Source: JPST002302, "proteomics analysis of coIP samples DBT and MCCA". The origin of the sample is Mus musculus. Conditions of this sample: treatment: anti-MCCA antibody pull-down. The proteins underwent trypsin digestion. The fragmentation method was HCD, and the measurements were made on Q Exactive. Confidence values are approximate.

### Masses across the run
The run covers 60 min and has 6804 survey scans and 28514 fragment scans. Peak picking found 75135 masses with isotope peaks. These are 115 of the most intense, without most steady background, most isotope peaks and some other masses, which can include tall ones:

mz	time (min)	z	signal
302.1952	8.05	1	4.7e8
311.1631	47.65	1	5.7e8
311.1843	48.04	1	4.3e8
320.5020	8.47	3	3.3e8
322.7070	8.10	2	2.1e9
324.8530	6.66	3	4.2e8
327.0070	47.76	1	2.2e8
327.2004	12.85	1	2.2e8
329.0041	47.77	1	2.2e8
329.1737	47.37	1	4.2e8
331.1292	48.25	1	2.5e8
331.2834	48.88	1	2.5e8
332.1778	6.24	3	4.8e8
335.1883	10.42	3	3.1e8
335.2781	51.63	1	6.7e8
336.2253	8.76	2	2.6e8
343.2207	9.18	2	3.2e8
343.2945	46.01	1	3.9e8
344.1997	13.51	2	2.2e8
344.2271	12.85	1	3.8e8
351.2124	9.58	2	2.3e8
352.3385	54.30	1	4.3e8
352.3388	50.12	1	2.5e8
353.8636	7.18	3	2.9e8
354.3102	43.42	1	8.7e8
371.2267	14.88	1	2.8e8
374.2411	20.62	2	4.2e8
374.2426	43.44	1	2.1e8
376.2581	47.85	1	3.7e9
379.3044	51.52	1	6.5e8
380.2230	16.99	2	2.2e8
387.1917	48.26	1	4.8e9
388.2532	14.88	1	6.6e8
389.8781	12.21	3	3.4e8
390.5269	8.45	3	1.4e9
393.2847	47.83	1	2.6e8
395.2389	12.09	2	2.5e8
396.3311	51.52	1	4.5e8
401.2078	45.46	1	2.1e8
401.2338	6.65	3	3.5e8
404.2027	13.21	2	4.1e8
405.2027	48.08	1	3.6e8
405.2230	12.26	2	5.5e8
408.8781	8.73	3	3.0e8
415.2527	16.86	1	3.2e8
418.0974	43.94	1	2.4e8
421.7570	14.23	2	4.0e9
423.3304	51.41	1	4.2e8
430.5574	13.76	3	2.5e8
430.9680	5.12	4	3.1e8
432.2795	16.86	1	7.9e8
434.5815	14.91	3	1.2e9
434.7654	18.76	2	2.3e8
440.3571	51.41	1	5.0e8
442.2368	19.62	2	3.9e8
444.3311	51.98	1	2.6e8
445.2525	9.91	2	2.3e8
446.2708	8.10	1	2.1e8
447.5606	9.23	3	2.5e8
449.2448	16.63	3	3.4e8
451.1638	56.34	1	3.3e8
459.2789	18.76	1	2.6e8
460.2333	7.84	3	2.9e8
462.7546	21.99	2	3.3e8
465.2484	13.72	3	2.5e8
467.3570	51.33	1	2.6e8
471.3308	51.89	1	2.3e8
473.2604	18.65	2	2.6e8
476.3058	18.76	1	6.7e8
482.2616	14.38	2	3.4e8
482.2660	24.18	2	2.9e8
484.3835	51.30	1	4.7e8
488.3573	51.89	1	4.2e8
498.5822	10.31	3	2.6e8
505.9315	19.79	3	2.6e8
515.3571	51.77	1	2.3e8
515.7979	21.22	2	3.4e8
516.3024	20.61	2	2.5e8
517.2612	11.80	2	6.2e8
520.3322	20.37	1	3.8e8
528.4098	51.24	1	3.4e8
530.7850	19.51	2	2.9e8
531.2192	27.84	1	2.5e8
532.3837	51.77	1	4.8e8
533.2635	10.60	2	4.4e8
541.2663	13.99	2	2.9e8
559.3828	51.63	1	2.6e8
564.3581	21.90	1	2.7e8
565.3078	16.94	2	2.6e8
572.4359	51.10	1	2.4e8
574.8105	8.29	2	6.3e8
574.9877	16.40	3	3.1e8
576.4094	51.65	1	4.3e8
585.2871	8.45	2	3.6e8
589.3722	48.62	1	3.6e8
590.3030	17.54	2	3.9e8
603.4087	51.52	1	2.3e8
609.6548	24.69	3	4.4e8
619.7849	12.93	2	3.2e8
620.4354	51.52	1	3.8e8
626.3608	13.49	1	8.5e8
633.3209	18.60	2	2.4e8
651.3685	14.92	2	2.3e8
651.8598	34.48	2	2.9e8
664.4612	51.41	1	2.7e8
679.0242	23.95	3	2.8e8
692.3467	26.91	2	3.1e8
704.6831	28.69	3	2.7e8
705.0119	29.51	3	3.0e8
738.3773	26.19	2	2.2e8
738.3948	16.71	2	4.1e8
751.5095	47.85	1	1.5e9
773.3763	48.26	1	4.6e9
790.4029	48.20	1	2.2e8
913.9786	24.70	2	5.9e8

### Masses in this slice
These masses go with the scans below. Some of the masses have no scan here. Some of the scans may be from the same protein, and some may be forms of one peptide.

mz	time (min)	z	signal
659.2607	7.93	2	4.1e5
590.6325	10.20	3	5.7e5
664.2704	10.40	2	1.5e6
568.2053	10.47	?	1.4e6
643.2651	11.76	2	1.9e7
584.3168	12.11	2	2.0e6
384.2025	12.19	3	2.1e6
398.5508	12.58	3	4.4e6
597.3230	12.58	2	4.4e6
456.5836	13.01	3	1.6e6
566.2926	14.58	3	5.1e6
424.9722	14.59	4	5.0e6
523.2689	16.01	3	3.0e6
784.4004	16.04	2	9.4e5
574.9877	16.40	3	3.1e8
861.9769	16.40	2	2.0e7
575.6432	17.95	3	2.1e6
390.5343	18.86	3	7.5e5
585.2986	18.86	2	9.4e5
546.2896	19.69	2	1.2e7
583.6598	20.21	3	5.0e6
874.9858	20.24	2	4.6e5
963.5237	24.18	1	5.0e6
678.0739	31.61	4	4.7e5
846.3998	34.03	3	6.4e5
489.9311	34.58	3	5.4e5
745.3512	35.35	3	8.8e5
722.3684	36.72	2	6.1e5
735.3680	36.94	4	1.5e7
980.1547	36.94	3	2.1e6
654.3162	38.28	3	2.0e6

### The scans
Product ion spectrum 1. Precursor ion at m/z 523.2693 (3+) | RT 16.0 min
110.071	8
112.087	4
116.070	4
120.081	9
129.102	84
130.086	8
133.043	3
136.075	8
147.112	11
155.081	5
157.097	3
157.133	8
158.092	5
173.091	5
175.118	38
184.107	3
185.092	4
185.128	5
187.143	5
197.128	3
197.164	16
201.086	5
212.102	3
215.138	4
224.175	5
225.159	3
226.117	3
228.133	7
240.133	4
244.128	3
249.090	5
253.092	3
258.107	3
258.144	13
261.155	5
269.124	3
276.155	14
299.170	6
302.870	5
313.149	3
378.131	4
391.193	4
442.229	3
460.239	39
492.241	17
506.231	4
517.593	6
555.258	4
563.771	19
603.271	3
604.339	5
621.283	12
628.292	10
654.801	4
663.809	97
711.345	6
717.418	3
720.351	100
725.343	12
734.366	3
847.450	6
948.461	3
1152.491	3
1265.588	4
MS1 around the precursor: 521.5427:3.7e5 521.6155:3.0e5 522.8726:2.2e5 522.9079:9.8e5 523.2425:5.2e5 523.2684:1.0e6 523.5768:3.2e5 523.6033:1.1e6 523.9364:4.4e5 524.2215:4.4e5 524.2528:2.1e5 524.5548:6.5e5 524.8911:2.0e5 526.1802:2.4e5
Candidate sequences: {"KLAEQELIETSER with a sodium ion in place of a proton (+21.982 Da) (unlocalised)": "fairly confident, 90%"}
From: Myosin-6 (Myh6, Q02566) (or a close relative)
Fragment annotation: 175.118 (y1); 391.193 (y3); 492.241 (y4); 621.283 (y5); 734.366 (y6); 847.450 (y7); 563.771 (y9++); 628.292 (y10++); 663.809 (y11++); 720.351 (y12++); 158.092 (y1-NH3); 603.271 (y5-H2O); 555.258 (y9-NH3++); 654.801 (y11-H2O++); 711.345 (y12-H2O++); 224.175 (b2-H2O); 225.159 (b2-NH3); 517.593 (precursor-NH3+++); 157.133 (internal-LA-CO); 173.091 (internal-AE-CO); 185.128 (internal-LA); 201.086 (internal-AE); 258.107 (internal-EQ); 442.229 (internal-LAEQ); 112.087 (imm R-NH3)

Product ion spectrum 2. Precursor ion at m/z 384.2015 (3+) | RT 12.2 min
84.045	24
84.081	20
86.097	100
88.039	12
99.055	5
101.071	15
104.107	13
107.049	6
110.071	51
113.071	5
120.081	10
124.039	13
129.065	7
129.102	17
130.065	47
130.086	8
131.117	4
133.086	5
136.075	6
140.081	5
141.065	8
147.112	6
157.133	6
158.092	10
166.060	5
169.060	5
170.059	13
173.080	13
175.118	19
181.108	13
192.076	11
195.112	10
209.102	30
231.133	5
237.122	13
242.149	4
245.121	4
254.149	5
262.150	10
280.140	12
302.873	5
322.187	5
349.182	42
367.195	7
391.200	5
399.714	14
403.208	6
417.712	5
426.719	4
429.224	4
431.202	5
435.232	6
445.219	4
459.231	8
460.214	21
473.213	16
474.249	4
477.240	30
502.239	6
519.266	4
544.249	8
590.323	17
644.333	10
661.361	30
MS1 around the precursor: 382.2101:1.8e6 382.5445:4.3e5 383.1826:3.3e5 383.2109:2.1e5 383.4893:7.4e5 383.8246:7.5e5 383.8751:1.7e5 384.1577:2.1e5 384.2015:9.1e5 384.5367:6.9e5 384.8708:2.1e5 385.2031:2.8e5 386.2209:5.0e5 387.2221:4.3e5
Candidate sequences: {"N[Ammonia-loss]ALAHALQSSR": "leaning, 70%"}
From: Myosin-6 (Myh6, Q02566) (or a close relative), if the peptide is right
Fragment annotation: 175.118 (y1); 262.150 (y2); 349.182 (y3); 477.240 (y4); 590.323 (y5); 661.361 (y6); 399.714 (y7++); 435.232 (y8++); 169.060 (b2); 158.092 (y1-NH3); 245.121 (y2-NH3); 459.231 (y4-H2O); 460.214 (y4-NH3); 644.333 (y6-NH3); 391.200 (y7-NH3++); 426.719 (y8-NH3++); 473.213 (b5-NH3); 544.249 (b6-NH3); 141.065 (a2); 254.149 (a3); 181.108 (internal-AH-CO); 209.102 (internal-AH); 242.149 (internal-LQ); 280.140 (internal-AHA); 322.187 (internal-LAH); 84.045 (imm Q-NH3); 86.097 (imm L/I); 101.071 (imm Q); 110.071 (imm H)

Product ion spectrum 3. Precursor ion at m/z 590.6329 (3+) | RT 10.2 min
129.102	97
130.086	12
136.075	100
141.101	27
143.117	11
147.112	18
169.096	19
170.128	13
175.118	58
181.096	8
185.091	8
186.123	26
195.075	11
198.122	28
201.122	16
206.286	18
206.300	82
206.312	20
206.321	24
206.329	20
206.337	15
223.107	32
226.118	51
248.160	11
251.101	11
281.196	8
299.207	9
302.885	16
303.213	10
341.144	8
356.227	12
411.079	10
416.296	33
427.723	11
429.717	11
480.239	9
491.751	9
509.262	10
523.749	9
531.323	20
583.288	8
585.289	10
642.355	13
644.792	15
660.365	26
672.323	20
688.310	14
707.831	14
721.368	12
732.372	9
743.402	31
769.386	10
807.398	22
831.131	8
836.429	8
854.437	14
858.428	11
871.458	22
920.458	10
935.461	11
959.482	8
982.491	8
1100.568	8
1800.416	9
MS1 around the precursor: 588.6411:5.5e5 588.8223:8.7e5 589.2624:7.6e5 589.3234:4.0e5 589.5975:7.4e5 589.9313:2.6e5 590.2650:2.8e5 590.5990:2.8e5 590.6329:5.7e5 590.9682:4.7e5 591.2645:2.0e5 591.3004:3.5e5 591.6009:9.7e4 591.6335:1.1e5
Candidate sequences: {"GK[Carbamidomethyl]LSYTQQM[Oxidation]EDLKR": "doubtful, 20%", "[Carbamidomethyl]-GKLSYTQQM[Oxidation]EDLKR": "doubtful, 20%"}
Too few site-determining ions to place the modification firmly.
From: Myosin-6 (Myh6, Q02566), if the peptide is right
Fragment annotation (top candidate): 175.118 (y1); 303.213 (y2); 416.296 (y3); 531.323 (y4); 660.365 (y5); 807.398 (y6); 935.461 (y7); 707.831 (y11++); 356.227 (b3); 642.355 (y5-H2O); 743.402 (y6-CH4SO); 871.458 (y7-CH4SO); 523.749 (y8-NH3++); 1100.568 (y9-CH4SO); 226.118 (b2-NH3); 136.075 (imm Y)

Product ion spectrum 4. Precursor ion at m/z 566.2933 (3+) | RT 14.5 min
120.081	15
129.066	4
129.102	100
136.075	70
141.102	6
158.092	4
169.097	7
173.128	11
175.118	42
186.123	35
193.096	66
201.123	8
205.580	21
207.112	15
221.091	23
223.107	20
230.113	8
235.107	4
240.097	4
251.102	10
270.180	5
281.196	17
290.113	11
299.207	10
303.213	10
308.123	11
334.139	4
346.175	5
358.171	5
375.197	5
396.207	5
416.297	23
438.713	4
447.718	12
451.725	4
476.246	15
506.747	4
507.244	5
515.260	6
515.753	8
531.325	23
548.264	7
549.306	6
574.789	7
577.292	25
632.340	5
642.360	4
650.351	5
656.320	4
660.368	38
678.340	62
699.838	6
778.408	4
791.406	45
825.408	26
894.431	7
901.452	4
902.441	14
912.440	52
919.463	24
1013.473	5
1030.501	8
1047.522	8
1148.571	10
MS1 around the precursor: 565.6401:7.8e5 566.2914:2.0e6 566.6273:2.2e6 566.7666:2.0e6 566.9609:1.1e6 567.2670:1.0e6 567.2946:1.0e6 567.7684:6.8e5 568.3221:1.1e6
Candidate sequences: {"GKLSYTQQMEDLKR": "confident, 99%"}
From: Myosin-6 (Myh6, Q02566)
Fragment annotation: 175.118 (y1); 303.213 (y2); 416.297 (y3); 531.325 (y4); 660.368 (y5); 791.406 (y6); 396.207 (y6++); 919.463 (y7); 1047.522 (y8); 1148.571 (y9); 574.789 (y9++); 656.320 (y10++); 699.838 (y11++); 186.123 (b2); 299.207 (b3); 549.306 (b5); 650.351 (b6); 778.408 (b7); 158.092 (y1-NH3); 642.360 (y5-H2O); 901.452 (y7-H2O); 902.441 (y7-NH3); 451.725 (y7-NH3++); 1030.501 (y8-NH3); 515.260 (y8-H2O++); 515.753 (y8-NH3++); 169.097 (b2-NH3); 281.196 (b3-H2O); 141.102 (b3-H2O++); 632.340 (b6-H2O); 173.128 (internal-LS-CO); 201.123 (internal-LS); 223.107 (internal-SY-CO); 230.113 (internal-TQ); 251.102 (internal-SY); 358.171 (internal-TQQ); 136.075 (imm Y)

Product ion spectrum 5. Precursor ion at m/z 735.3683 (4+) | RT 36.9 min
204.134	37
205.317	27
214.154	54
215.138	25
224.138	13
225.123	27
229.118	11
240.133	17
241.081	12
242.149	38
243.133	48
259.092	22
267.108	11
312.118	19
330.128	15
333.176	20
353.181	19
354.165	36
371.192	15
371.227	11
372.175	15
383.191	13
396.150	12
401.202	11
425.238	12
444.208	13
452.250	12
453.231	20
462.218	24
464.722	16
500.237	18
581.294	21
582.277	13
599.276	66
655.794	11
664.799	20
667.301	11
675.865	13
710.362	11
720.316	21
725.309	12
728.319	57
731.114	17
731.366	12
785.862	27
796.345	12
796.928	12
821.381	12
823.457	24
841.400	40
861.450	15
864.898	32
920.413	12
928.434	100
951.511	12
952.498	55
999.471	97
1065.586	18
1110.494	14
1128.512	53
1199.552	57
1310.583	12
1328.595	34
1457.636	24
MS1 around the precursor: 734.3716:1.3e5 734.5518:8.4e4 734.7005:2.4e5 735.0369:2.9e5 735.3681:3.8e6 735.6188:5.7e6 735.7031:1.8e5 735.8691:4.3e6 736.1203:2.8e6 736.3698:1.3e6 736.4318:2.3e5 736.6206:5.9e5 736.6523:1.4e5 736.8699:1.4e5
Candidate sequences: {"QLEVEKLELQSALEEAEASLEHEEGK": "confident, 99%"}
From: Myosin-6 (Myh6, Q02566)
Fragment annotation: 204.134 (y2); 333.176 (y3); 462.218 (y4); 599.276 (y5); 728.319 (y6); 841.400 (y7); 928.434 (y8); 464.722 (y8++); 999.471 (y9); 500.237 (y9++); 1128.512 (y10); 1199.552 (y11); 1328.595 (y12); 664.799 (y12++); 1457.636 (y13); 785.862 (y14++); 821.381 (y15++); 864.898 (y16++); 242.149 (b2); 371.192 (b3); 444.208 (y4-H2O); 1110.494 (y10-H2O); 1310.583 (y12-H2O); 655.794 (y12-H2O++); 720.316 (y13-H2O++); 920.413 (y17-NH3++); 224.138 (b2-H2O); 225.123 (b2-NH3); 353.181 (b3-H2O); 354.165 (b3-NH3); 452.250 (b4-H2O); 453.231 (b4-NH3); 581.294 (b5-H2O); 582.277 (b5-NH3); 823.457 (b7-NH3); 951.511 (b8-H2O); 952.498 (b8-NH3); 1065.586 (b9-NH3); 675.865 (b12-H2O++); 796.928 (b14-H2O++); 861.450 (b15-H2O++); 214.154 (a2); 731.114 (precursor-NH3++++); 215.138 (internal-LE-CO); 229.118 (internal-EV); 241.081 (internal-EE-H2O); 243.133 (internal-LE); 259.092 (internal-EE); 267.108 (internal-EH); 312.118 (internal-EEA-H2O); 330.128 (internal-EEA); 371.227 (internal-EKL); 372.175 (internal-LEE); 396.150 (internal-EHE); 401.202 (internal-SALE); 731.366 (precursor-NH3++++ M+1)

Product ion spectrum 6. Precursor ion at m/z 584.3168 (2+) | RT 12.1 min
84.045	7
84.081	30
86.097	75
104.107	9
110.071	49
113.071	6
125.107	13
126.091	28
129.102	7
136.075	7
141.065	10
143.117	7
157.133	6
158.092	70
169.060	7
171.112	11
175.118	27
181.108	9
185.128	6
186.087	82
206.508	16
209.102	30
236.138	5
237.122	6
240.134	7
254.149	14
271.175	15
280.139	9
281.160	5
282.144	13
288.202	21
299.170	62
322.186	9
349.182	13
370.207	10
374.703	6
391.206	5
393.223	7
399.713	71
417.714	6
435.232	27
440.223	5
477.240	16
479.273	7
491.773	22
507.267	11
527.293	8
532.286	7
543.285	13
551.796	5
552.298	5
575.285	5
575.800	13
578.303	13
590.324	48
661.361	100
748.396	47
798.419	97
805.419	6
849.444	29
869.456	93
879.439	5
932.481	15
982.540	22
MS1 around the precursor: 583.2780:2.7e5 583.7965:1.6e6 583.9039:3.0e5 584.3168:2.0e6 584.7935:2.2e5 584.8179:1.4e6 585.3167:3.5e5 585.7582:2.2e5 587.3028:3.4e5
Candidate sequences: {"NALAHALQSSR": "confident, 99%"}
From: Myosin-6 (Myh6, Q02566) (or a close relative)
Fragment annotation: 175.118 (y1); 349.182 (y3); 477.240 (y4); 590.324 (y5); 661.361 (y6); 798.419 (y7); 399.713 (y7++); 869.456 (y8); 435.232 (y8++); 982.540 (y9); 491.773 (y9++); 527.293 (y10++); 186.087 (b2); 299.170 (b3); 370.207 (b4); 507.267 (b5); 578.303 (b6); 169.060 (b2-NH3); 281.160 (b3-H2O); 282.144 (b3-NH3); 158.092 (a2); 271.175 (a3); 479.273 (a5); 575.800 (precursor-NH3++); 157.133 (internal-AL-CO); 181.108 (internal-AH-CO); 185.128 (internal-AL); 209.102 (internal-AH); 280.139 (internal-AHA); 322.186 (internal-LAH); 393.223 (internal-ALAH); 84.045 (imm Q-NH3); 86.097 (imm L/I); 110.071 (imm H)

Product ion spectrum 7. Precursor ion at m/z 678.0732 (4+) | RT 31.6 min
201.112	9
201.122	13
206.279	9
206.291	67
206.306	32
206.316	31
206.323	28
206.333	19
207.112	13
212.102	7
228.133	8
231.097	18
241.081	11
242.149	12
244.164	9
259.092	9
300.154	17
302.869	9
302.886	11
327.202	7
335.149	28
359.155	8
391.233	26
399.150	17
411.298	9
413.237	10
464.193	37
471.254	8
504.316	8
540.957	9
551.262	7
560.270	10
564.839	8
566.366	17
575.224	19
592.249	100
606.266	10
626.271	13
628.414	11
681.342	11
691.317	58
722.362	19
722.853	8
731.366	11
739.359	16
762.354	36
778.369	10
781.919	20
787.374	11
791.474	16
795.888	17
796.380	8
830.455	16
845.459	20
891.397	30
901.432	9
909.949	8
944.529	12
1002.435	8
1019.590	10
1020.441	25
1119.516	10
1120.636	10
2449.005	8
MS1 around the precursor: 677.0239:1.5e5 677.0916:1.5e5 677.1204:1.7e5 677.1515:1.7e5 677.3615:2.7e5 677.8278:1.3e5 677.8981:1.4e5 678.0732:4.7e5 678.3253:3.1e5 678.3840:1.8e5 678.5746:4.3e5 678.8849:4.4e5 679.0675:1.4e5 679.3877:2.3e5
Candidate sequences: {"[Acetyl]-KKM[Oxidation]ESDLTQLQTEVEEAVQEC[Carbamidomethyl]R": "doubtful, 25%"}
From: Myosin-6 (Myh6, Q02566), if the peptide is right
Fragment annotation: 335.149 (y2); 464.193 (y3); 592.249 (y4); 691.317 (y5); 762.354 (y6); 891.397 (y7); 1020.441 (y8); 560.270 (b9++); 731.366 (b12++); 795.888 (b13++); 909.949 (b15++); 575.224 (y4-NH3); 1002.435 (y8-H2O); 551.262 (b9-H2O++); 722.362 (b12-H2O++); 722.853 (b12-NH3++); 787.374 (b13-NH3++); 901.432 (b15-NH3++); 228.133 (internal-VQ); 231.097 (internal-TE); 241.081 (internal-EE-H2O); 242.149 (internal-QL); 259.092 (internal-EE); 300.154 (internal-EAV); 359.155 (internal-QTE); 471.254 (internal-TQLQ)

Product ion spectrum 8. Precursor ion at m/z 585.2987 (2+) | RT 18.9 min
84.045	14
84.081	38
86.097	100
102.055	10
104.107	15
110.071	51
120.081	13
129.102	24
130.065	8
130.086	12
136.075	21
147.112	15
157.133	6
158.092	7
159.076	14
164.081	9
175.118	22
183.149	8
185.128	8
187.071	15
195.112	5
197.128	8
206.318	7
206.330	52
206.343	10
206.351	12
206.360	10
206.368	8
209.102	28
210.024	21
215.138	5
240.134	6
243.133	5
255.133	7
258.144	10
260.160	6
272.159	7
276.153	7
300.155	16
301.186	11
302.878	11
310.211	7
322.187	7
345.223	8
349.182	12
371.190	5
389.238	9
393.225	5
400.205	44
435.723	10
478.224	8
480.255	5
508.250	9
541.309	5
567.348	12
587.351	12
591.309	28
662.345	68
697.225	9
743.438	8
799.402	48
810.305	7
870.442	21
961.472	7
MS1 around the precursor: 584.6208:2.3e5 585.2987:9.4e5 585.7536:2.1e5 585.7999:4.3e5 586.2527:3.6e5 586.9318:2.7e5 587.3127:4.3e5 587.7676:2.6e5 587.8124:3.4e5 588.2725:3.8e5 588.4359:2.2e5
Candidate sequences: {"N[Deamidated]ALAHALQ[Deamidated]SSR": "confident, 98%"}
From: Myosin-6 (Myh6, Q02566) (or a close relative)
Fragment annotation: 175.118 (y1); 349.182 (y3); 478.224 (y4); 591.309 (y5); 662.345 (y6); 799.402 (y7); 400.205 (y7++); 870.442 (y8); 435.723 (y8++); 187.071 (b2); 300.155 (b3); 371.190 (b4); 508.250 (b5); 158.092 (y1-NH3); 159.076 (a2); 272.159 (a3); 480.255 (a5); 157.133 (internal-AL-CO); 185.128 (internal-AL); 209.102 (internal-AH); 215.138 (internal-LQ[Deamidated]-CO); 243.133 (internal-LQ[Deamidated]); 322.187 (internal-LAH); 393.225 (internal-ALAH); 86.097 (imm L/I); 110.071 (imm H)

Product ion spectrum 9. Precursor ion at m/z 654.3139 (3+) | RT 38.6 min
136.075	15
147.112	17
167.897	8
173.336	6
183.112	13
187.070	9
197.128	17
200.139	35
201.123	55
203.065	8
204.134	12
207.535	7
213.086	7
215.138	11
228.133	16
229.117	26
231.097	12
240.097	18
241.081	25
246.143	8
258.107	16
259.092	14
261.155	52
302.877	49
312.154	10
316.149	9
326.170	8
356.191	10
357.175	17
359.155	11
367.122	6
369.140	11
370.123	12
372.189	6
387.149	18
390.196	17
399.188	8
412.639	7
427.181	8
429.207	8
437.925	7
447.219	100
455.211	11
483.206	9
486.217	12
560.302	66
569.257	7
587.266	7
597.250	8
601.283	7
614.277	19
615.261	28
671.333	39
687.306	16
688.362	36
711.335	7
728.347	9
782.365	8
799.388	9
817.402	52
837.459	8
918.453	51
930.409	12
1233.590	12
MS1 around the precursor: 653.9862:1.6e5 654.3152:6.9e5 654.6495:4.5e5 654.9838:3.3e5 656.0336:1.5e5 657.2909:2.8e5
Candidate sequences: {"N[Deamidated]LQEEISDLTEQLGEGGK": "leaning, 75%", "NLQ[Deamidated]EEISDLTEQLGEGGK": "doubtful, 20%"}
Too few site-determining ions to place the modification firmly.
From: Myosin-6 (Myh6, Q02566)
Fragment annotation (top candidate): 147.112 (y1); 204.134 (y2); 261.155 (y3); 390.196 (y4); 447.219 (y5); 560.302 (y6); 688.362 (y7); 817.402 (y8); 918.453 (y9); 1233.590 (y12); 229.117 (b2); 357.175 (b3); 486.217 (b4); 615.261 (b5); 728.347 (b6); 930.409 (b8); 372.189 (y4-H2O); 429.207 (y5-H2O); 671.333 (y7-NH3); 799.388 (y8-H2O); 597.250 (b5-H2O); 201.123 (a2); 587.266 (a5); 187.070 (internal-GE); 197.128 (internal-LT-H2O); 203.065 (internal-SD); 213.086 (internal-TE-H2O); 215.138 (internal-LT); 231.097 (internal-TE); 240.097 (internal-QE-H2O); 241.081 (internal-EE-H2O); 258.107 (internal-QE); 259.092 (internal-EE); 316.149 (internal-ISD); 359.155 (internal-TEQ); 369.140 (internal-QEE-H2O); 387.149 (internal-QEE)

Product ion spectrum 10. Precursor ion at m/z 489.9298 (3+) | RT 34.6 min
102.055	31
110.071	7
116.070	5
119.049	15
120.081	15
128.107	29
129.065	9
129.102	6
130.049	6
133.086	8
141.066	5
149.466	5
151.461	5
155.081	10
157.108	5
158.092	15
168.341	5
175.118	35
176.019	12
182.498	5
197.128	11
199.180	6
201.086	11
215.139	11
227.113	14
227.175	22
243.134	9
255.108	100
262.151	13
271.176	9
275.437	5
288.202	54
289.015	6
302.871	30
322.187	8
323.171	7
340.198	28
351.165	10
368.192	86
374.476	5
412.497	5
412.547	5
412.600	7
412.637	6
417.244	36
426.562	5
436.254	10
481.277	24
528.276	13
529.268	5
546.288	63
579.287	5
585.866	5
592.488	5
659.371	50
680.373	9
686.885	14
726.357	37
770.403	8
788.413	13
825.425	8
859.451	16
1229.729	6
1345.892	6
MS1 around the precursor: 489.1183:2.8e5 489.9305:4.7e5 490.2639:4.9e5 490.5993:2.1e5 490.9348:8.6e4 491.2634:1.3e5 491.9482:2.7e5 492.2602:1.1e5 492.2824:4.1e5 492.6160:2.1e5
Candidate sequences: {"[Delta:H(2)C(2)]-NNLLQAELEELR": "fairly confident, 90%"}
From: Myosin-6 (Myh6, Q02566) (or a close relative)
Fragment annotation: 175.118 (y1); 288.202 (y2); 417.244 (y3); 546.288 (y4); 659.371 (y5); 788.413 (y6); 859.451 (y7); 141.066 (b1); 255.108 (b2); 368.192 (b3); 481.277 (b4); 680.373 (b6); 157.108 (y1-H2O); 158.092 (y1-NH3); 271.176 (y2-NH3); 528.276 (y4-H2O); 770.403 (y6-H2O); 351.165 (b3-NH3); 227.113 (a2); 340.198 (a3); 199.180 (internal-LL-CO); 201.086 (internal-AE); 215.139 (internal-EL-CO); 227.175 (internal-LL); 243.134 (internal-EL); 102.055 (imm E)

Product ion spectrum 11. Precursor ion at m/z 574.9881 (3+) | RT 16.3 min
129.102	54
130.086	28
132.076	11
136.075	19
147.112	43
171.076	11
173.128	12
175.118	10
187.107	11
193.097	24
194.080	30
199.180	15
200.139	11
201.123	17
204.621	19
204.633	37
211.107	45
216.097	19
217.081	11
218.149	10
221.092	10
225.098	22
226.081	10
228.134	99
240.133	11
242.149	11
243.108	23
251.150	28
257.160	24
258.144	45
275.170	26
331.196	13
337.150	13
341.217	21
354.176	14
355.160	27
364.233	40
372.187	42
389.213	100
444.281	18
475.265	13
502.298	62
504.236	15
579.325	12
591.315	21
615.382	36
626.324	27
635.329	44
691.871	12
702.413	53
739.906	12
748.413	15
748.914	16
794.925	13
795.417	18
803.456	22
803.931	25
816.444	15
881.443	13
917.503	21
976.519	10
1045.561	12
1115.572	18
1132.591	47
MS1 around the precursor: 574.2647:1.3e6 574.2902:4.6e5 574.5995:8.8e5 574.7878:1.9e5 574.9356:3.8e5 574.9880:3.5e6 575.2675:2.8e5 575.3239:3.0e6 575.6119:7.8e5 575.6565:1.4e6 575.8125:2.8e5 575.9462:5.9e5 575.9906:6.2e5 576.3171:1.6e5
Candidate sequences: {"VQLLHSQNTSLINQK": "confident, 99%"}
From: Myosin-6 (Myh6, Q02566) (or a close relative)
Fragment annotation: 147.112 (y1); 275.170 (y2); 389.213 (y3); 502.298 (y4); 615.382 (y5); 702.413 (y6); 803.456 (y7); 917.503 (y8); 1045.561 (y9); 1132.591 (y10); 635.329 (y11++); 691.871 (y12++); 748.413 (y13++); 228.134 (b2); 341.217 (b3); 129.102 (y1-H2O); 130.086 (y1-NH3); 257.160 (y2-H2O); 258.144 (y2-NH3); 372.187 (y3-NH3); 1115.572 (y10-NH3); 626.324 (y11-H2O++); 739.906 (y13-NH3++); 803.931 (y14-NH3++); 211.107 (b2-NH3); 200.139 (a2); 173.128 (internal-SL-CO); 201.123 (internal-SL); 216.097 (internal-SQ); 225.098 (internal-HS); 242.149 (internal-QL); 243.108 (internal-QN); 251.150 (internal-LH); 364.233 (internal-LLH); 748.914 (y13++ M+1)

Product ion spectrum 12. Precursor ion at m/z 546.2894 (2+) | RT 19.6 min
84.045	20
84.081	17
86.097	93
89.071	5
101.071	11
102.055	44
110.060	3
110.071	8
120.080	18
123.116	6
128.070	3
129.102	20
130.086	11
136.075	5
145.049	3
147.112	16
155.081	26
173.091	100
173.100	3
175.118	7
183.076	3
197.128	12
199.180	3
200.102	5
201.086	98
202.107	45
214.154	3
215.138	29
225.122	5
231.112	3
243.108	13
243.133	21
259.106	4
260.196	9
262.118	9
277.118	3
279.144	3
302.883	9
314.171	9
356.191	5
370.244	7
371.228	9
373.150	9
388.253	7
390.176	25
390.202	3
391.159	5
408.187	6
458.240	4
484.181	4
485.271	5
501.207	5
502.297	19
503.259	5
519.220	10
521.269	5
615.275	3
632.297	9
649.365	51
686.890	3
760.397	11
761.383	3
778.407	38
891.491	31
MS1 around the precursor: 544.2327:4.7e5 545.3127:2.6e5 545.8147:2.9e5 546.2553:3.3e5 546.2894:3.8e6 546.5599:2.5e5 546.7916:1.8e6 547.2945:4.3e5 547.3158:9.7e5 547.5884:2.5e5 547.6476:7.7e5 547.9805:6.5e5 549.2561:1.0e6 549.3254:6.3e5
Candidate sequences: {"AQ[Deamidated]LEFNQIK": "confident, 99%"}
From: Myosin-6 (Myh6, Q02566) (or a close relative)
Fragment annotation: 147.112 (y1); 260.196 (y2); 388.253 (y3); 502.297 (y4); 649.365 (y5); 778.407 (y6); 891.491 (y7); 201.086 (b2); 314.171 (b3); 129.102 (y1-H2O); 130.086 (y1-NH3); 370.244 (y3-H2O); 371.228 (y3-NH3); 485.271 (y4-NH3); 760.397 (y6-H2O); 761.383 (y6-NH3); 183.076 (b2-H2O); 173.091 (a2); 215.138 (internal-Q[Deamidated]L-CO); 243.108 (internal-NQ); 243.133 (internal-Q[Deamidated]L); 259.106 (internal-EF-H2O); 262.118 (internal-FN); 277.118 (internal-EF); 356.191 (internal-NQI); 373.150 (internal-EFN-H2O); 390.176 (internal-FNQ); 390.202 (internal-LEF); 391.159 (internal-EFN); 503.259 (internal-FNQI); 519.220 (internal-EFNQ); 84.045 (imm E-H2O); 84.081 (imm K-NH3); 86.097 (imm L/I); 101.071 (imm Q); 102.055 (imm E); 120.080 (imm F)

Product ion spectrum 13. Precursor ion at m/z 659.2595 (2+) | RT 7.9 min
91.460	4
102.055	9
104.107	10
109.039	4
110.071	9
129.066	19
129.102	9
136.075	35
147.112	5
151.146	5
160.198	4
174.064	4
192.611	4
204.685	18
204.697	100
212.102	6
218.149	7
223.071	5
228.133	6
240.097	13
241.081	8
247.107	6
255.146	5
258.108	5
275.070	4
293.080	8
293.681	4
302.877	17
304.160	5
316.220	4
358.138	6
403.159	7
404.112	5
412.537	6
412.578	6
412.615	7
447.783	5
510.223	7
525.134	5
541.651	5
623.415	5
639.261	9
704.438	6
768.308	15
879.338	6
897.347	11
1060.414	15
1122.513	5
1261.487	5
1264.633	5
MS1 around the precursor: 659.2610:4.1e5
Candidate sequences: {"EQYEEEM[Dioxidation]EAK": "fairly confident, 90%"}
From: Myosin-6 (Myh6, Q02566)
Fragment annotation: 147.112 (y1); 218.149 (y2); 510.223 (y4); 639.261 (y5); 768.308 (y6); 897.347 (y7); 1060.414 (y8); 258.108 (b2); 129.102 (y1-H2O); 879.338 (y7-H2O); 240.097 (b2-H2O); 241.081 (b2-NH3); 403.159 (b3-H2O); 102.055 (a1); 136.075 (imm Y)

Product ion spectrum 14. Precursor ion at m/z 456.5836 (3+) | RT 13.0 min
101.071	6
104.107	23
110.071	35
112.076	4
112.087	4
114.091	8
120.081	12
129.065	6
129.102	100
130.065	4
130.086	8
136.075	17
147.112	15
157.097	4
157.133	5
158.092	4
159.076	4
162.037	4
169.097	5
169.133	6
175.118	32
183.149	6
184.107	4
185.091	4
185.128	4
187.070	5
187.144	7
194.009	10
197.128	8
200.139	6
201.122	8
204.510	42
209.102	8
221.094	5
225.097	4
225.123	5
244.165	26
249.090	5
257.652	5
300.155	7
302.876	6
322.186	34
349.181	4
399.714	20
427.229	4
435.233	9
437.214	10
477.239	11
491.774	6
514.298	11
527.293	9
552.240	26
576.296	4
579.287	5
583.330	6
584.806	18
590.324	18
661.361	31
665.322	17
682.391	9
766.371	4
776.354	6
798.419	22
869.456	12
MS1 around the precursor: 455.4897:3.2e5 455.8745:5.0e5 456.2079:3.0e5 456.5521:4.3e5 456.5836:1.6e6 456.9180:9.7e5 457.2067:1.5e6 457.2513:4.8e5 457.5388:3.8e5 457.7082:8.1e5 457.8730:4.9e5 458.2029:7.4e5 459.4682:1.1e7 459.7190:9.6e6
Relative to scan 6, this peptide measures about 200.11 Da heavier. The peaks in common include that scan's y5, y6, y7, y7++, y8, y8++, y9++ and y10++.
Candidate sequences: {"AKN[Deamidated]ALAHALQSSR": "confident, 98%"}
From: Myosin-6 (Myh6, Q02566) (or a close relative)
Fragment annotation: 175.118 (y1); 349.181 (y3); 477.239 (y4); 590.324 (y5); 661.361 (y6); 798.419 (y7); 399.714 (y7++); 869.456 (y8); 435.233 (y8++); 491.774 (y9++); 527.293 (y10++); 584.806 (y11++); 200.139 (b2); 158.092 (y1-NH3); 576.296 (y11-NH3++); 185.091 (b4-NH3++); 300.155 (internal-N[Deamidated]AL); 322.186 (internal-LAH); 101.071 (imm Q); 110.071 (imm H); 112.087 (imm R-NH3)

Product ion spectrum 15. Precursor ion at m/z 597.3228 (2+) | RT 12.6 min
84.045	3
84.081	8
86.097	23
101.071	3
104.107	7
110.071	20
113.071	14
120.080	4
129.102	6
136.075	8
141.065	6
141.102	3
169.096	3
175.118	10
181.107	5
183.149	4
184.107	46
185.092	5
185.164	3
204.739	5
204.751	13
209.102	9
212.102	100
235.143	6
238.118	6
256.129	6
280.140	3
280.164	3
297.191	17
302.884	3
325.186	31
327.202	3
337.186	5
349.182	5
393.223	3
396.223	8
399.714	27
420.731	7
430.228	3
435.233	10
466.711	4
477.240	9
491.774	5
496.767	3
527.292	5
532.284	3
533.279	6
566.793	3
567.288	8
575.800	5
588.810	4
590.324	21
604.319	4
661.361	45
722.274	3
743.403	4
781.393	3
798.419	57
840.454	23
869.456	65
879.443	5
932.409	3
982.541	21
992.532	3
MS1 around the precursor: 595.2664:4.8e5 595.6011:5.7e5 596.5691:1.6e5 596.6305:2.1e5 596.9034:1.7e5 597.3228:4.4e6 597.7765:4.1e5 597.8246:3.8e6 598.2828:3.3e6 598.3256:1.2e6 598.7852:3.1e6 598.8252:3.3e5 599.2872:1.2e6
Relative to scan 6, the neutral mass is about 26.01 Da heavier. Shared peaks include scan 6's y6, y7, y7++, y8, y8++, y9, y9++ and y10++. Moved by the same mass: that scan's b2 to 212.102, b3 to 325.186, b4 to 396.223, b5 to 533.279, b6 to 604.319.
Candidate sequences: {"[Delta:H(2)C(2)]-NALAHALQSSR": "fairly confident, 90%"}
From: Myosin-6 (Myh6, Q02566) (or a close relative)
Fragment annotation: 175.118 (y1); 349.182 (y3); 477.240 (y4); 590.324 (y5); 661.361 (y6); 798.419 (y7); 399.714 (y7++); 869.456 (y8); 435.233 (y8++); 982.541 (y9); 491.774 (y9++); 527.292 (y10++); 141.065 (b1); 212.102 (b2); 325.186 (b3); 396.223 (b4); 533.279 (b5); 604.319 (b6); 781.393 (y7-NH3); 113.071 (a1); 184.107 (a2); 297.191 (a3); 588.810 (precursor-NH3++); 181.107 (internal-AH-CO); 209.102 (internal-AH); 280.140 (internal-AHA); 393.223 (internal-ALAH); 84.045 (imm Q-NH3); 86.097 (imm L/I); 101.071 (imm Q); 110.071 (imm H)

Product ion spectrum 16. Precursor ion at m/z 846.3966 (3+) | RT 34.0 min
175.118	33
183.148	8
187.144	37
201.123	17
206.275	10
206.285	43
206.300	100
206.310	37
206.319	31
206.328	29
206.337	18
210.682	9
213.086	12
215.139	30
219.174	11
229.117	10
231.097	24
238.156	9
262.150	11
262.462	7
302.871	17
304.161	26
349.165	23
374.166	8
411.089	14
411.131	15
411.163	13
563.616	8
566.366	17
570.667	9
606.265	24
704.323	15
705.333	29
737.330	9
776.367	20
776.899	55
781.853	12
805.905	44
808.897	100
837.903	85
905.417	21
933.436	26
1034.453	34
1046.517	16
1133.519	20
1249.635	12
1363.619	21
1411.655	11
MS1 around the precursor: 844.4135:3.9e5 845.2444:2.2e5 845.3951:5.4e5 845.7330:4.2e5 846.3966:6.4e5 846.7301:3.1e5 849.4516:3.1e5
Candidate sequences: {"KMESDLTQLQTEVEEAVQEC[Propionamide]R": "fairly confident, 90%"}
From: Myosin-6 (Myh6, Q02566)
Fragment annotation: 175.118 (y1); 349.165 (y2); 606.265 (y4); 705.333 (y5); 776.367 (y6); 905.417 (y7); 1034.453 (y8); 1133.519 (y9); 1363.619 (y11); 704.323 (b6); 933.436 (b8); 1046.517 (b9); 231.097 (y3-NH3++); 737.330 (y12-H2O++)

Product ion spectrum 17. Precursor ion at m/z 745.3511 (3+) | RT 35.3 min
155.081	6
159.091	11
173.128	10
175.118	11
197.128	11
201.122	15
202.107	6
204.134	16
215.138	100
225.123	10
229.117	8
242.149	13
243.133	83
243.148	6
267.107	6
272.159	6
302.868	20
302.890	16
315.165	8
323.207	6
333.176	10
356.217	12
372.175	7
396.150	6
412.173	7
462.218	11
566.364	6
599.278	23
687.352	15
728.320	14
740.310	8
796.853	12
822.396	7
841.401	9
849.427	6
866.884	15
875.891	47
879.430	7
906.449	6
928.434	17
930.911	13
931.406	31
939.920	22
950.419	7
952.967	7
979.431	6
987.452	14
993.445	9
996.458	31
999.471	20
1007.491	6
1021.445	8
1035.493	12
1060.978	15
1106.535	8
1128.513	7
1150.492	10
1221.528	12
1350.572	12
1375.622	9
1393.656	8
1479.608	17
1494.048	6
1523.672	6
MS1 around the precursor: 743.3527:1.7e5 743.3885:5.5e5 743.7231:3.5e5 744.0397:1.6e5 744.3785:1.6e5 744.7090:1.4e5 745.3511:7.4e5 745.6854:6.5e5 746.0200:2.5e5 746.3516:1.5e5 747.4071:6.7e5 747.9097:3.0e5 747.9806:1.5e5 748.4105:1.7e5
Compared with scan 5, the neutral mass is about 704.41 Da lighter. Shared peaks include scan 5's y3, y4, y5, y6, y7, y8, y9 and y10.
Candidate sequences: {"LELQSALEEAEASLEHEEGK with a sodium ion in place of a proton (+21.982 Da) (unlocalised)": "fairly confident, 90%"}
From: Myosin-6 (Myh6, Q02566) (or a close relative)
Fragment annotation: 204.134 (y2); 333.176 (y3); 462.218 (y4); 599.278 (y5); 728.320 (y6); 841.401 (y7); 928.434 (y8); 999.471 (y9); 1128.513 (y10); 1350.572 (y12); 1479.608 (y13); 740.310 (y13++); 796.853 (y14++); 875.891 (y16++); 939.920 (y17++); 996.458 (y18++); 1060.978 (y19++); 243.133 (b2); 356.217 (b3); 1035.493 (b9); 1106.535 (b10); 315.165 (y3-H2O); 866.884 (y16-H2O++); 930.911 (y17-H2O++); 931.406 (y17-NH3++); 987.452 (y18-H2O++); 225.123 (b2-H2O); 1375.622 (b13-H2O); 215.138 (a2); 173.128 (internal-SL-CO); 201.122 (internal-SL); 242.149 (internal-LQ); 267.107 (internal-EH); 272.159 (internal-SAL); 396.150 (internal-EHE)

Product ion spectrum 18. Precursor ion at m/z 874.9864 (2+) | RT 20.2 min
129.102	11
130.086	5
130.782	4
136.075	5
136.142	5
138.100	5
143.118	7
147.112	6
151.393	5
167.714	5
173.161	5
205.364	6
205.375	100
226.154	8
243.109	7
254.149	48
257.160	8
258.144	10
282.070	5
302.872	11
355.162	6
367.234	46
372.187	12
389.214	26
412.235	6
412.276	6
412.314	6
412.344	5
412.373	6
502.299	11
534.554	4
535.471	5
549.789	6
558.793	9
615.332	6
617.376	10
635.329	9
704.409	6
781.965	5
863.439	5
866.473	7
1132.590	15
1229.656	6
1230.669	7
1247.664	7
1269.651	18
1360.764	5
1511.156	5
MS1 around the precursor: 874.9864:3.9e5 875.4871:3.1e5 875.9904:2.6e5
Relative to scan 11, this peptide measures about 26.02 Da heavier. Shared peaks include scan 11's y1, y3, y4, y10 and y11++. Moved by the same mass: that scan's b2 to 254.149, b3 to 367.234.
Candidate sequences: {"[Delta:H(2)C(2)]-VQLLHSQNTSLINQK": "fairly confident, 85%"}
From: Myosin-6 (Myh6, Q02566) (or a close relative)
Fragment annotation: 147.112 (y1); 389.214 (y3); 502.299 (y4); 1132.590 (y10); 1269.651 (y11); 635.329 (y11++); 254.149 (b2); 367.234 (b3); 617.376 (b5); 704.409 (b6); 1247.664 (b11); 1360.764 (b12); 129.102 (y1-H2O); 130.086 (y1-NH3); 257.160 (y2-H2O); 258.144 (y2-NH3); 372.187 (y3-NH3); 558.793 (b10-H2O++); 1229.656 (b11-H2O); 615.332 (b11-H2O++); 226.154 (a2); 866.473 (precursor-NH3++); 243.109 (internal-QN); 1230.669 (b11-H2O M+1)

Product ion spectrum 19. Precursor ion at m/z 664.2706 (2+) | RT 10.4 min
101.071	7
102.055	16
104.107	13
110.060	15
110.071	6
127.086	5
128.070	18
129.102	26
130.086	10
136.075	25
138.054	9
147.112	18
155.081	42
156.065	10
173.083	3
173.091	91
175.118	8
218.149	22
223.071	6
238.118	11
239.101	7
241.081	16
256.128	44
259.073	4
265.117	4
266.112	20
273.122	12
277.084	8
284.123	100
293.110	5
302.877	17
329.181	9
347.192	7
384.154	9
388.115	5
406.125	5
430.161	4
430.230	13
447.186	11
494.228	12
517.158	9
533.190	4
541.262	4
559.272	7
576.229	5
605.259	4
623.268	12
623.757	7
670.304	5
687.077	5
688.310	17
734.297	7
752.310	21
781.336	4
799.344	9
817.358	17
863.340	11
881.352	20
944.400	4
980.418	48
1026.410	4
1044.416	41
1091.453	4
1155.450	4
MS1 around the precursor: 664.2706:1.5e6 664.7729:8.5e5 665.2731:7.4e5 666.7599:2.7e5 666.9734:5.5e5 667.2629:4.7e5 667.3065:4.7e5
Candidate sequences: {"[Delta:H(2)C(2)]-EQYEEEM[Oxidation]EAK": "fairly confident, 90%"}
From: Myosin-6 (Myh6, Q02566)
Fragment annotation: 147.112 (y1); 218.149 (y2); 347.192 (y3); 494.228 (y4); 623.268 (y5); 752.310 (y6); 881.352 (y7); 1044.416 (y8); 156.065 (b1); 284.123 (b2); 447.186 (b3); 576.229 (b4); 129.102 (y1-H2O); 130.086 (y1-NH3); 329.181 (y3-H2O); 430.230 (y4-CH4SO); 559.272 (y5-CH4SO); 605.259 (y5-H2O); 688.310 (y6-CH4SO); 734.297 (y6-H2O); 817.358 (y7-CH4SO); 863.340 (y7-H2O); 980.418 (y8-CH4SO); 1026.410 (y8-H2O); 1155.450 (y9-NH3); 266.112 (b2-H2O); 430.161 (b3-NH3); 128.070 (a1); 256.128 (a2); 259.073 (internal-EM[Oxidation]-H2O); 265.117 (internal-YE-CO); 277.084 (internal-EM[Oxidation]); 293.110 (internal-YE); 388.115 (internal-EEM[Oxidation]-H2O); 406.125 (internal-EEM[Oxidation]); 101.071 (imm Q); 102.055 (imm E); 136.075 (imm Y)

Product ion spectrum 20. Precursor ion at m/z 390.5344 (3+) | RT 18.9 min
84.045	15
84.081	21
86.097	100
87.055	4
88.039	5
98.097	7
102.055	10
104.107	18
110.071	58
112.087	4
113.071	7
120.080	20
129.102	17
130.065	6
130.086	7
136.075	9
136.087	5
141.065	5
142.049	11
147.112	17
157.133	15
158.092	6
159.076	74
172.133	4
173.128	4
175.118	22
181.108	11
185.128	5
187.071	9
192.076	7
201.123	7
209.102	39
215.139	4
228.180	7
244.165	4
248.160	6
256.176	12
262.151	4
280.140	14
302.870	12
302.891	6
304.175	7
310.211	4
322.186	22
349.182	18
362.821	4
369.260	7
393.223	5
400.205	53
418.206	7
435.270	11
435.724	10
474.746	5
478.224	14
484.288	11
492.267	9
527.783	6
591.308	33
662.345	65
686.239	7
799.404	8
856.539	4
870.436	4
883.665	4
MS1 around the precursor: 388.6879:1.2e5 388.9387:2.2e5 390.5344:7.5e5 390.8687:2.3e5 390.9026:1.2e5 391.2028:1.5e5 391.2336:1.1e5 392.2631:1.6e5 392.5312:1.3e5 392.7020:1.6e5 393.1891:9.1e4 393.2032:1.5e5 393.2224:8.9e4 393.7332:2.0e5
Same neutral mass as scan 8, in a different charge state and at about the same time. Recurring here: that scan's y3, y4, y5, y6, y7, y7++, y8 and y8++.
Candidate sequences: {"N[Deamidated]ALAHALQ[Deamidated]SSR": "confident, 99%"}
From: Myosin-6 (Myh6, Q02566) (or a close relative)
Fragment annotation: 175.118 (y1); 262.151 (y2); 349.182 (y3); 478.224 (y4); 591.308 (y5); 662.345 (y6); 799.404 (y7); 400.205 (y7++); 870.436 (y8); 435.724 (y8++); 492.267 (y9++); 527.783 (y10++); 187.071 (b2); 158.092 (y1-NH3); 88.039 (a1); 159.076 (a2); 157.133 (internal-AL-CO); 181.108 (internal-AH-CO); 185.128 (internal-AL); 209.102 (internal-AH); 280.140 (internal-AHA); 322.186 (internal-LAH); 393.223 (internal-ALAH); 86.097 (imm L/I); 110.071 (imm H); 112.087 (imm R-NH3)

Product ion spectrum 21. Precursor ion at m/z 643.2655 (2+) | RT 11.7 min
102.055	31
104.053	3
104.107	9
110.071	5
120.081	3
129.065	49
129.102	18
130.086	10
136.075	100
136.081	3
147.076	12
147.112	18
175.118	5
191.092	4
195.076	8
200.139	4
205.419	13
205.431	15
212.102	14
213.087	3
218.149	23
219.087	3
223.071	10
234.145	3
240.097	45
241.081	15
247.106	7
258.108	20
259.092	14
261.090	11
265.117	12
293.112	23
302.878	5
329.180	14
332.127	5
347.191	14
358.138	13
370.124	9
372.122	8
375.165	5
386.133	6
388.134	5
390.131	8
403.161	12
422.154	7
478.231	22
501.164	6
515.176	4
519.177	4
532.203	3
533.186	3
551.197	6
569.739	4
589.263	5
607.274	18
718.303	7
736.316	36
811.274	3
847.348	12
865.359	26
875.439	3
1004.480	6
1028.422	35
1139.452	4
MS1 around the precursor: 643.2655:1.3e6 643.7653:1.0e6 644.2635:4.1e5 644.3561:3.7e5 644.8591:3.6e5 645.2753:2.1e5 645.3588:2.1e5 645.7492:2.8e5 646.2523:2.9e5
Compared with scan 13, the neutral mass is about 31.99 Da lighter. Shared peaks include scan 13's b2, y1 and y2. Moved by the same mass: scan 13's y4 to 478.231, y5 to 607.274, y6 to 736.316, y7 to 865.359, y8 to 1028.422.
Candidate sequences: {"EQYEEEMEAK": "confident, 99%"}
From: Myosin-6 (Myh6, Q02566)
Fragment annotation: 147.112 (y1); 218.149 (y2); 347.191 (y3); 478.231 (y4); 607.274 (y5); 736.316 (y6); 865.359 (y7); 1028.422 (y8); 258.108 (b2); 129.102 (y1-H2O); 130.086 (y1-NH3); 200.139 (y2-H2O); 329.180 (y3-H2O); 589.263 (y5-H2O); 718.303 (y6-H2O); 847.348 (y7-H2O); 1139.452 (y9-NH3); 569.739 (y9-H2O++); 240.097 (b2-H2O); 241.081 (b2-NH3); 403.161 (b3-H2O); 532.203 (b4-H2O); 533.186 (b4-NH3); 102.055 (a1); 259.092 (internal-EE); 261.090 (internal-EM); 265.117 (internal-YE-CO); 293.112 (internal-YE); 332.127 (internal-MEA); 370.124 (internal-EEE-H2O); 372.122 (internal-EEM-H2O); 388.134 (internal-EEE); 390.131 (internal-EEM); 422.154 (internal-YEE); 519.177 (internal-EEEM); 551.197 (internal-YEEE); 104.053 (imm M); 136.075 (imm Y)

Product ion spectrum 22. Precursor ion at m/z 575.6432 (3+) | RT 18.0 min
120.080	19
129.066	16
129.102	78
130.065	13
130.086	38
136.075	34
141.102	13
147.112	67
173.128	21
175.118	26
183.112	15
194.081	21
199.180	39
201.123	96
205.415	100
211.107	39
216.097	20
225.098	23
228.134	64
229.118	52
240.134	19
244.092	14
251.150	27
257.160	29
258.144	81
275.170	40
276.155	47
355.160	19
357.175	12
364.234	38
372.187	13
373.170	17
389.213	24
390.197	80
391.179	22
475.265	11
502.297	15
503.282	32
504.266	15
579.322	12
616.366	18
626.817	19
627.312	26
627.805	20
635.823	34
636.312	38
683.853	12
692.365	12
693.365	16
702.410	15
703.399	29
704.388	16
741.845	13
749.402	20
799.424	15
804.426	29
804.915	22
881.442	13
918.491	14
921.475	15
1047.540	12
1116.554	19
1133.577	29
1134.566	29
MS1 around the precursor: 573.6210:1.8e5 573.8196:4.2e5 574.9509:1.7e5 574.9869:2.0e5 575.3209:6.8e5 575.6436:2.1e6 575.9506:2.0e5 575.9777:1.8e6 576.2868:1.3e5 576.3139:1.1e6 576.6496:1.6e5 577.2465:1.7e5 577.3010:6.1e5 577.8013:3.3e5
Compared with scan 11, the neutral mass is about 1.97 Da heavier. Recurring here: that scan's b2, y1 and y2. Shifted by that mass, divided by the ion's charge: scan 11's y9 to 1047.540, y10 to 1134.566, y11++ to 636.312, y13++ to 749.402.
Candidate sequences: {"VQLLHSQ[Deamidated]NTSLIN[Deamidated]QK": "fairly confident, 85%", "VQLLHSQ[Deamidated]NTSLINQ[Deamidated]K": "doubtful, 5%"}
Too few site-determining ions to place the modification firmly.
From: Myosin-6 (Myh6, Q02566) (or a close relative)
Fragment annotation (top candidate): 147.112 (y1); 275.170 (y2); 390.197 (y3); 503.282 (y4); 616.366 (y5); 703.399 (y6); 918.491 (y8); 1047.540 (y9); 1134.566 (y10); 636.312 (y11++); 749.402 (y13++); 228.134 (b2); 921.475 (b8); 129.102 (y1-H2O); 130.086 (y1-NH3); 257.160 (y2-H2O); 258.144 (y2-NH3); 372.187 (y3-H2O); 373.170 (y3-NH3); 1116.554 (y10-H2O); 627.312 (y11-H2O++); 627.805 (y11-NH3++); 683.853 (y12-H2O++); 804.426 (y14-H2O++); 804.915 (y14-NH3++); 211.107 (b2-NH3); 173.128 (internal-SL-CO); 183.112 (internal-SL-H2O); 201.123 (internal-SL); 216.097 (internal-NT); 225.098 (internal-HS); 229.118 (internal-IN[Deamidated]); 244.092 (internal-Q[Deamidated]N); 251.150 (internal-LH); 357.175 (internal-IN[Deamidated]Q); 364.234 (internal-LLH)

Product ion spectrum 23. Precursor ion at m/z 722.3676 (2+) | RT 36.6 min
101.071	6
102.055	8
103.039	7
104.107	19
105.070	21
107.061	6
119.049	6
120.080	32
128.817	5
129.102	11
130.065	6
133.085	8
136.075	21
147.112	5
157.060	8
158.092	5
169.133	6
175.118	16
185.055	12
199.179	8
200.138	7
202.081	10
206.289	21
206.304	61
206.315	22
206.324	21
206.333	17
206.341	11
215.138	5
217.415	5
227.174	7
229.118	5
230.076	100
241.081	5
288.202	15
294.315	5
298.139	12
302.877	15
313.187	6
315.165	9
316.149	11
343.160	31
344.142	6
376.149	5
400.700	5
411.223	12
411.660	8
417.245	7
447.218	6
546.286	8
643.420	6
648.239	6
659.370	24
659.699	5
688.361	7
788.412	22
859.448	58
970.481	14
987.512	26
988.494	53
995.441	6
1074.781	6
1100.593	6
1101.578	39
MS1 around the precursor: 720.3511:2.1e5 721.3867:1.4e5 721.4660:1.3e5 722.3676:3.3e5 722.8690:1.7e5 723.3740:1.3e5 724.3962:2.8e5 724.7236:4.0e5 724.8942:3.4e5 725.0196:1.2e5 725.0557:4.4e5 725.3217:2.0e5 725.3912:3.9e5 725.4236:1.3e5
Against scan 10, this peptide measures about 24.05 Da lighter. The peaks in common include that scan's y1, y2, y3, y4, y5, y6 and y7.
Candidate sequences: {"NN[Deamidated]LLQ[Deamidated]AELEELR": "tentative, 60%", "N[Deamidated]NLLQ[Deamidated]AELEELR": "tentative, 40%"}
Too few site-determining ions to place the modification firmly.
From: Myosin-6 (Myh6, Q02566) (or a close relative)
Fragment annotation (top candidate): 175.118 (y1); 288.202 (y2); 417.245 (y3); 546.286 (y4); 659.370 (y5); 788.412 (y6); 859.448 (y7); 988.494 (y8); 1101.578 (y9); 230.076 (b2); 343.160 (b3); 158.092 (y1-NH3); 970.481 (y8-H2O); 202.081 (a2); 315.165 (a3); 199.179 (internal-LL-CO); 227.174 (internal-LL); 229.118 (internal-N[Deamidated]L); 102.055 (imm E)

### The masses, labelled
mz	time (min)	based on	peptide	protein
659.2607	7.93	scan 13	EQYEEEM[Dioxidation]EAK	Myh6
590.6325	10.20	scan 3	GK[Carbamidomethyl]LSYTQQM[Oxidation]EDLKR (only a guess)	Myh6, if the peptide is right
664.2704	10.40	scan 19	[Delta:H(2)C(2)]-EQYEEEM[Oxidation]EAK	Myh6
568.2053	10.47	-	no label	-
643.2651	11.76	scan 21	EQYEEEMEAK	Myh6
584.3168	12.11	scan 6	NALAHALQSSR	Myh6 (or a close relative)
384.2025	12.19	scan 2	N[Ammonia-loss]ALAHALQSSR (uncertain)	Myh6 (or a close relative), if the peptide is right
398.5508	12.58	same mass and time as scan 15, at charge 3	[Delta:H(2)C(2)]-NALAHALQSSR	Myh6 (or a close relative)
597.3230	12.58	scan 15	[Delta:H(2)C(2)]-NALAHALQSSR	Myh6 (or a close relative)
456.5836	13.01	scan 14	AKN[Deamidated]ALAHALQSSR	Myh6 (or a close relative)
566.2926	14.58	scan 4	GKLSYTQQMEDLKR	Myh6
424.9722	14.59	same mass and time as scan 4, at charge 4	GKLSYTQQMEDLKR	Myh6
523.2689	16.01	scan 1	KLAEQELIETSER and a sodium ion in place of a proton (+21.982 Da), position not fixed by the fragments	Myh6 (or a close relative)
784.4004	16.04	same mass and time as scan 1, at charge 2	KLAEQELIETSER + a sodium ion in place of a proton (+21.982 Da) (site open)	Myh6 (or a close relative)
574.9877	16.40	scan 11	VQLLHSQNTSLINQK	Myh6 (or a close relative)
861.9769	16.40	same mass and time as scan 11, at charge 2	VQLLHSQNTSLINQK	Myh6 (or a close relative)
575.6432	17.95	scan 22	VQLLHSQ[Deamidated]NTSLIN[Deamidated]QK (site uncertain)	Myh6 (or a close relative)
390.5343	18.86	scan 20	N[Deamidated]ALAHALQ[Deamidated]SSR	Myh6 (or a close relative)
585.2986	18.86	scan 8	N[Deamidated]ALAHALQ[Deamidated]SSR	Myh6 (or a close relative)
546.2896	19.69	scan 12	AQ[Deamidated]LEFNQIK	Myh6 (or a close relative)
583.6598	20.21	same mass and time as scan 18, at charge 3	[Delta:H(2)C(2)]-VQLLHSQNTSLINQK	Myh6 (or a close relative)
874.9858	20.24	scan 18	[Delta:H(2)C(2)]-VQLLHSQNTSLINQK	Myh6 (or a close relative)
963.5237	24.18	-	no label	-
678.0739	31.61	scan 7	[Acetyl]-KKM[Oxidation]ESDLTQLQTEVEEAVQEC[Carbamidomethyl]R (only a guess)	Myh6, if the peptide is right
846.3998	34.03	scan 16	KMESDLTQLQTEVEEAVQEC[Propionamide]R	Myh6
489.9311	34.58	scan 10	[Delta:H(2)C(2)]-NNLLQAELEELR	Myh6 (or a close relative)
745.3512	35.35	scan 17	LELQSALEEAEASLEHEEGK + a sodium ion in place of a proton (+21.982 Da) (site open)	Myh6 (or a close relative)
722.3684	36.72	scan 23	NN[Deamidated]LLQ[Deamidated]AELEELR (site uncertain)	Myh6 (or a close relative)
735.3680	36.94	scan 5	QLEVEKLELQSALEEAEASLEHEEGK	Myh6
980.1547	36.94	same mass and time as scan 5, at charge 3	QLEVEKLELQSALEEAEASLEHEEGK	Myh6
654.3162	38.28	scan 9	N[Deamidated]LQEEISDLTEQLGEGGK (site uncertain)	Myh6

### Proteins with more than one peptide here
- Scans 1, 4, 5, 6, 8, 9, 10, 11, 12, 13, 14, 15, 16, 17, 18, 19, 20, 21, 22 and 23: 12 peptides of Myosin-6 (Myh6, Q02566). These scans cover residues 1306-1319, 1327-1339, 1347-1356, 1506-1523, 1534-1559, 1563-1571, 1680-1691, 1702-1729 and 1731-1751 of its 1938 residues. 7 of the peptides could also come from a close relative. Scans 2, 3 and 7 may belong here too.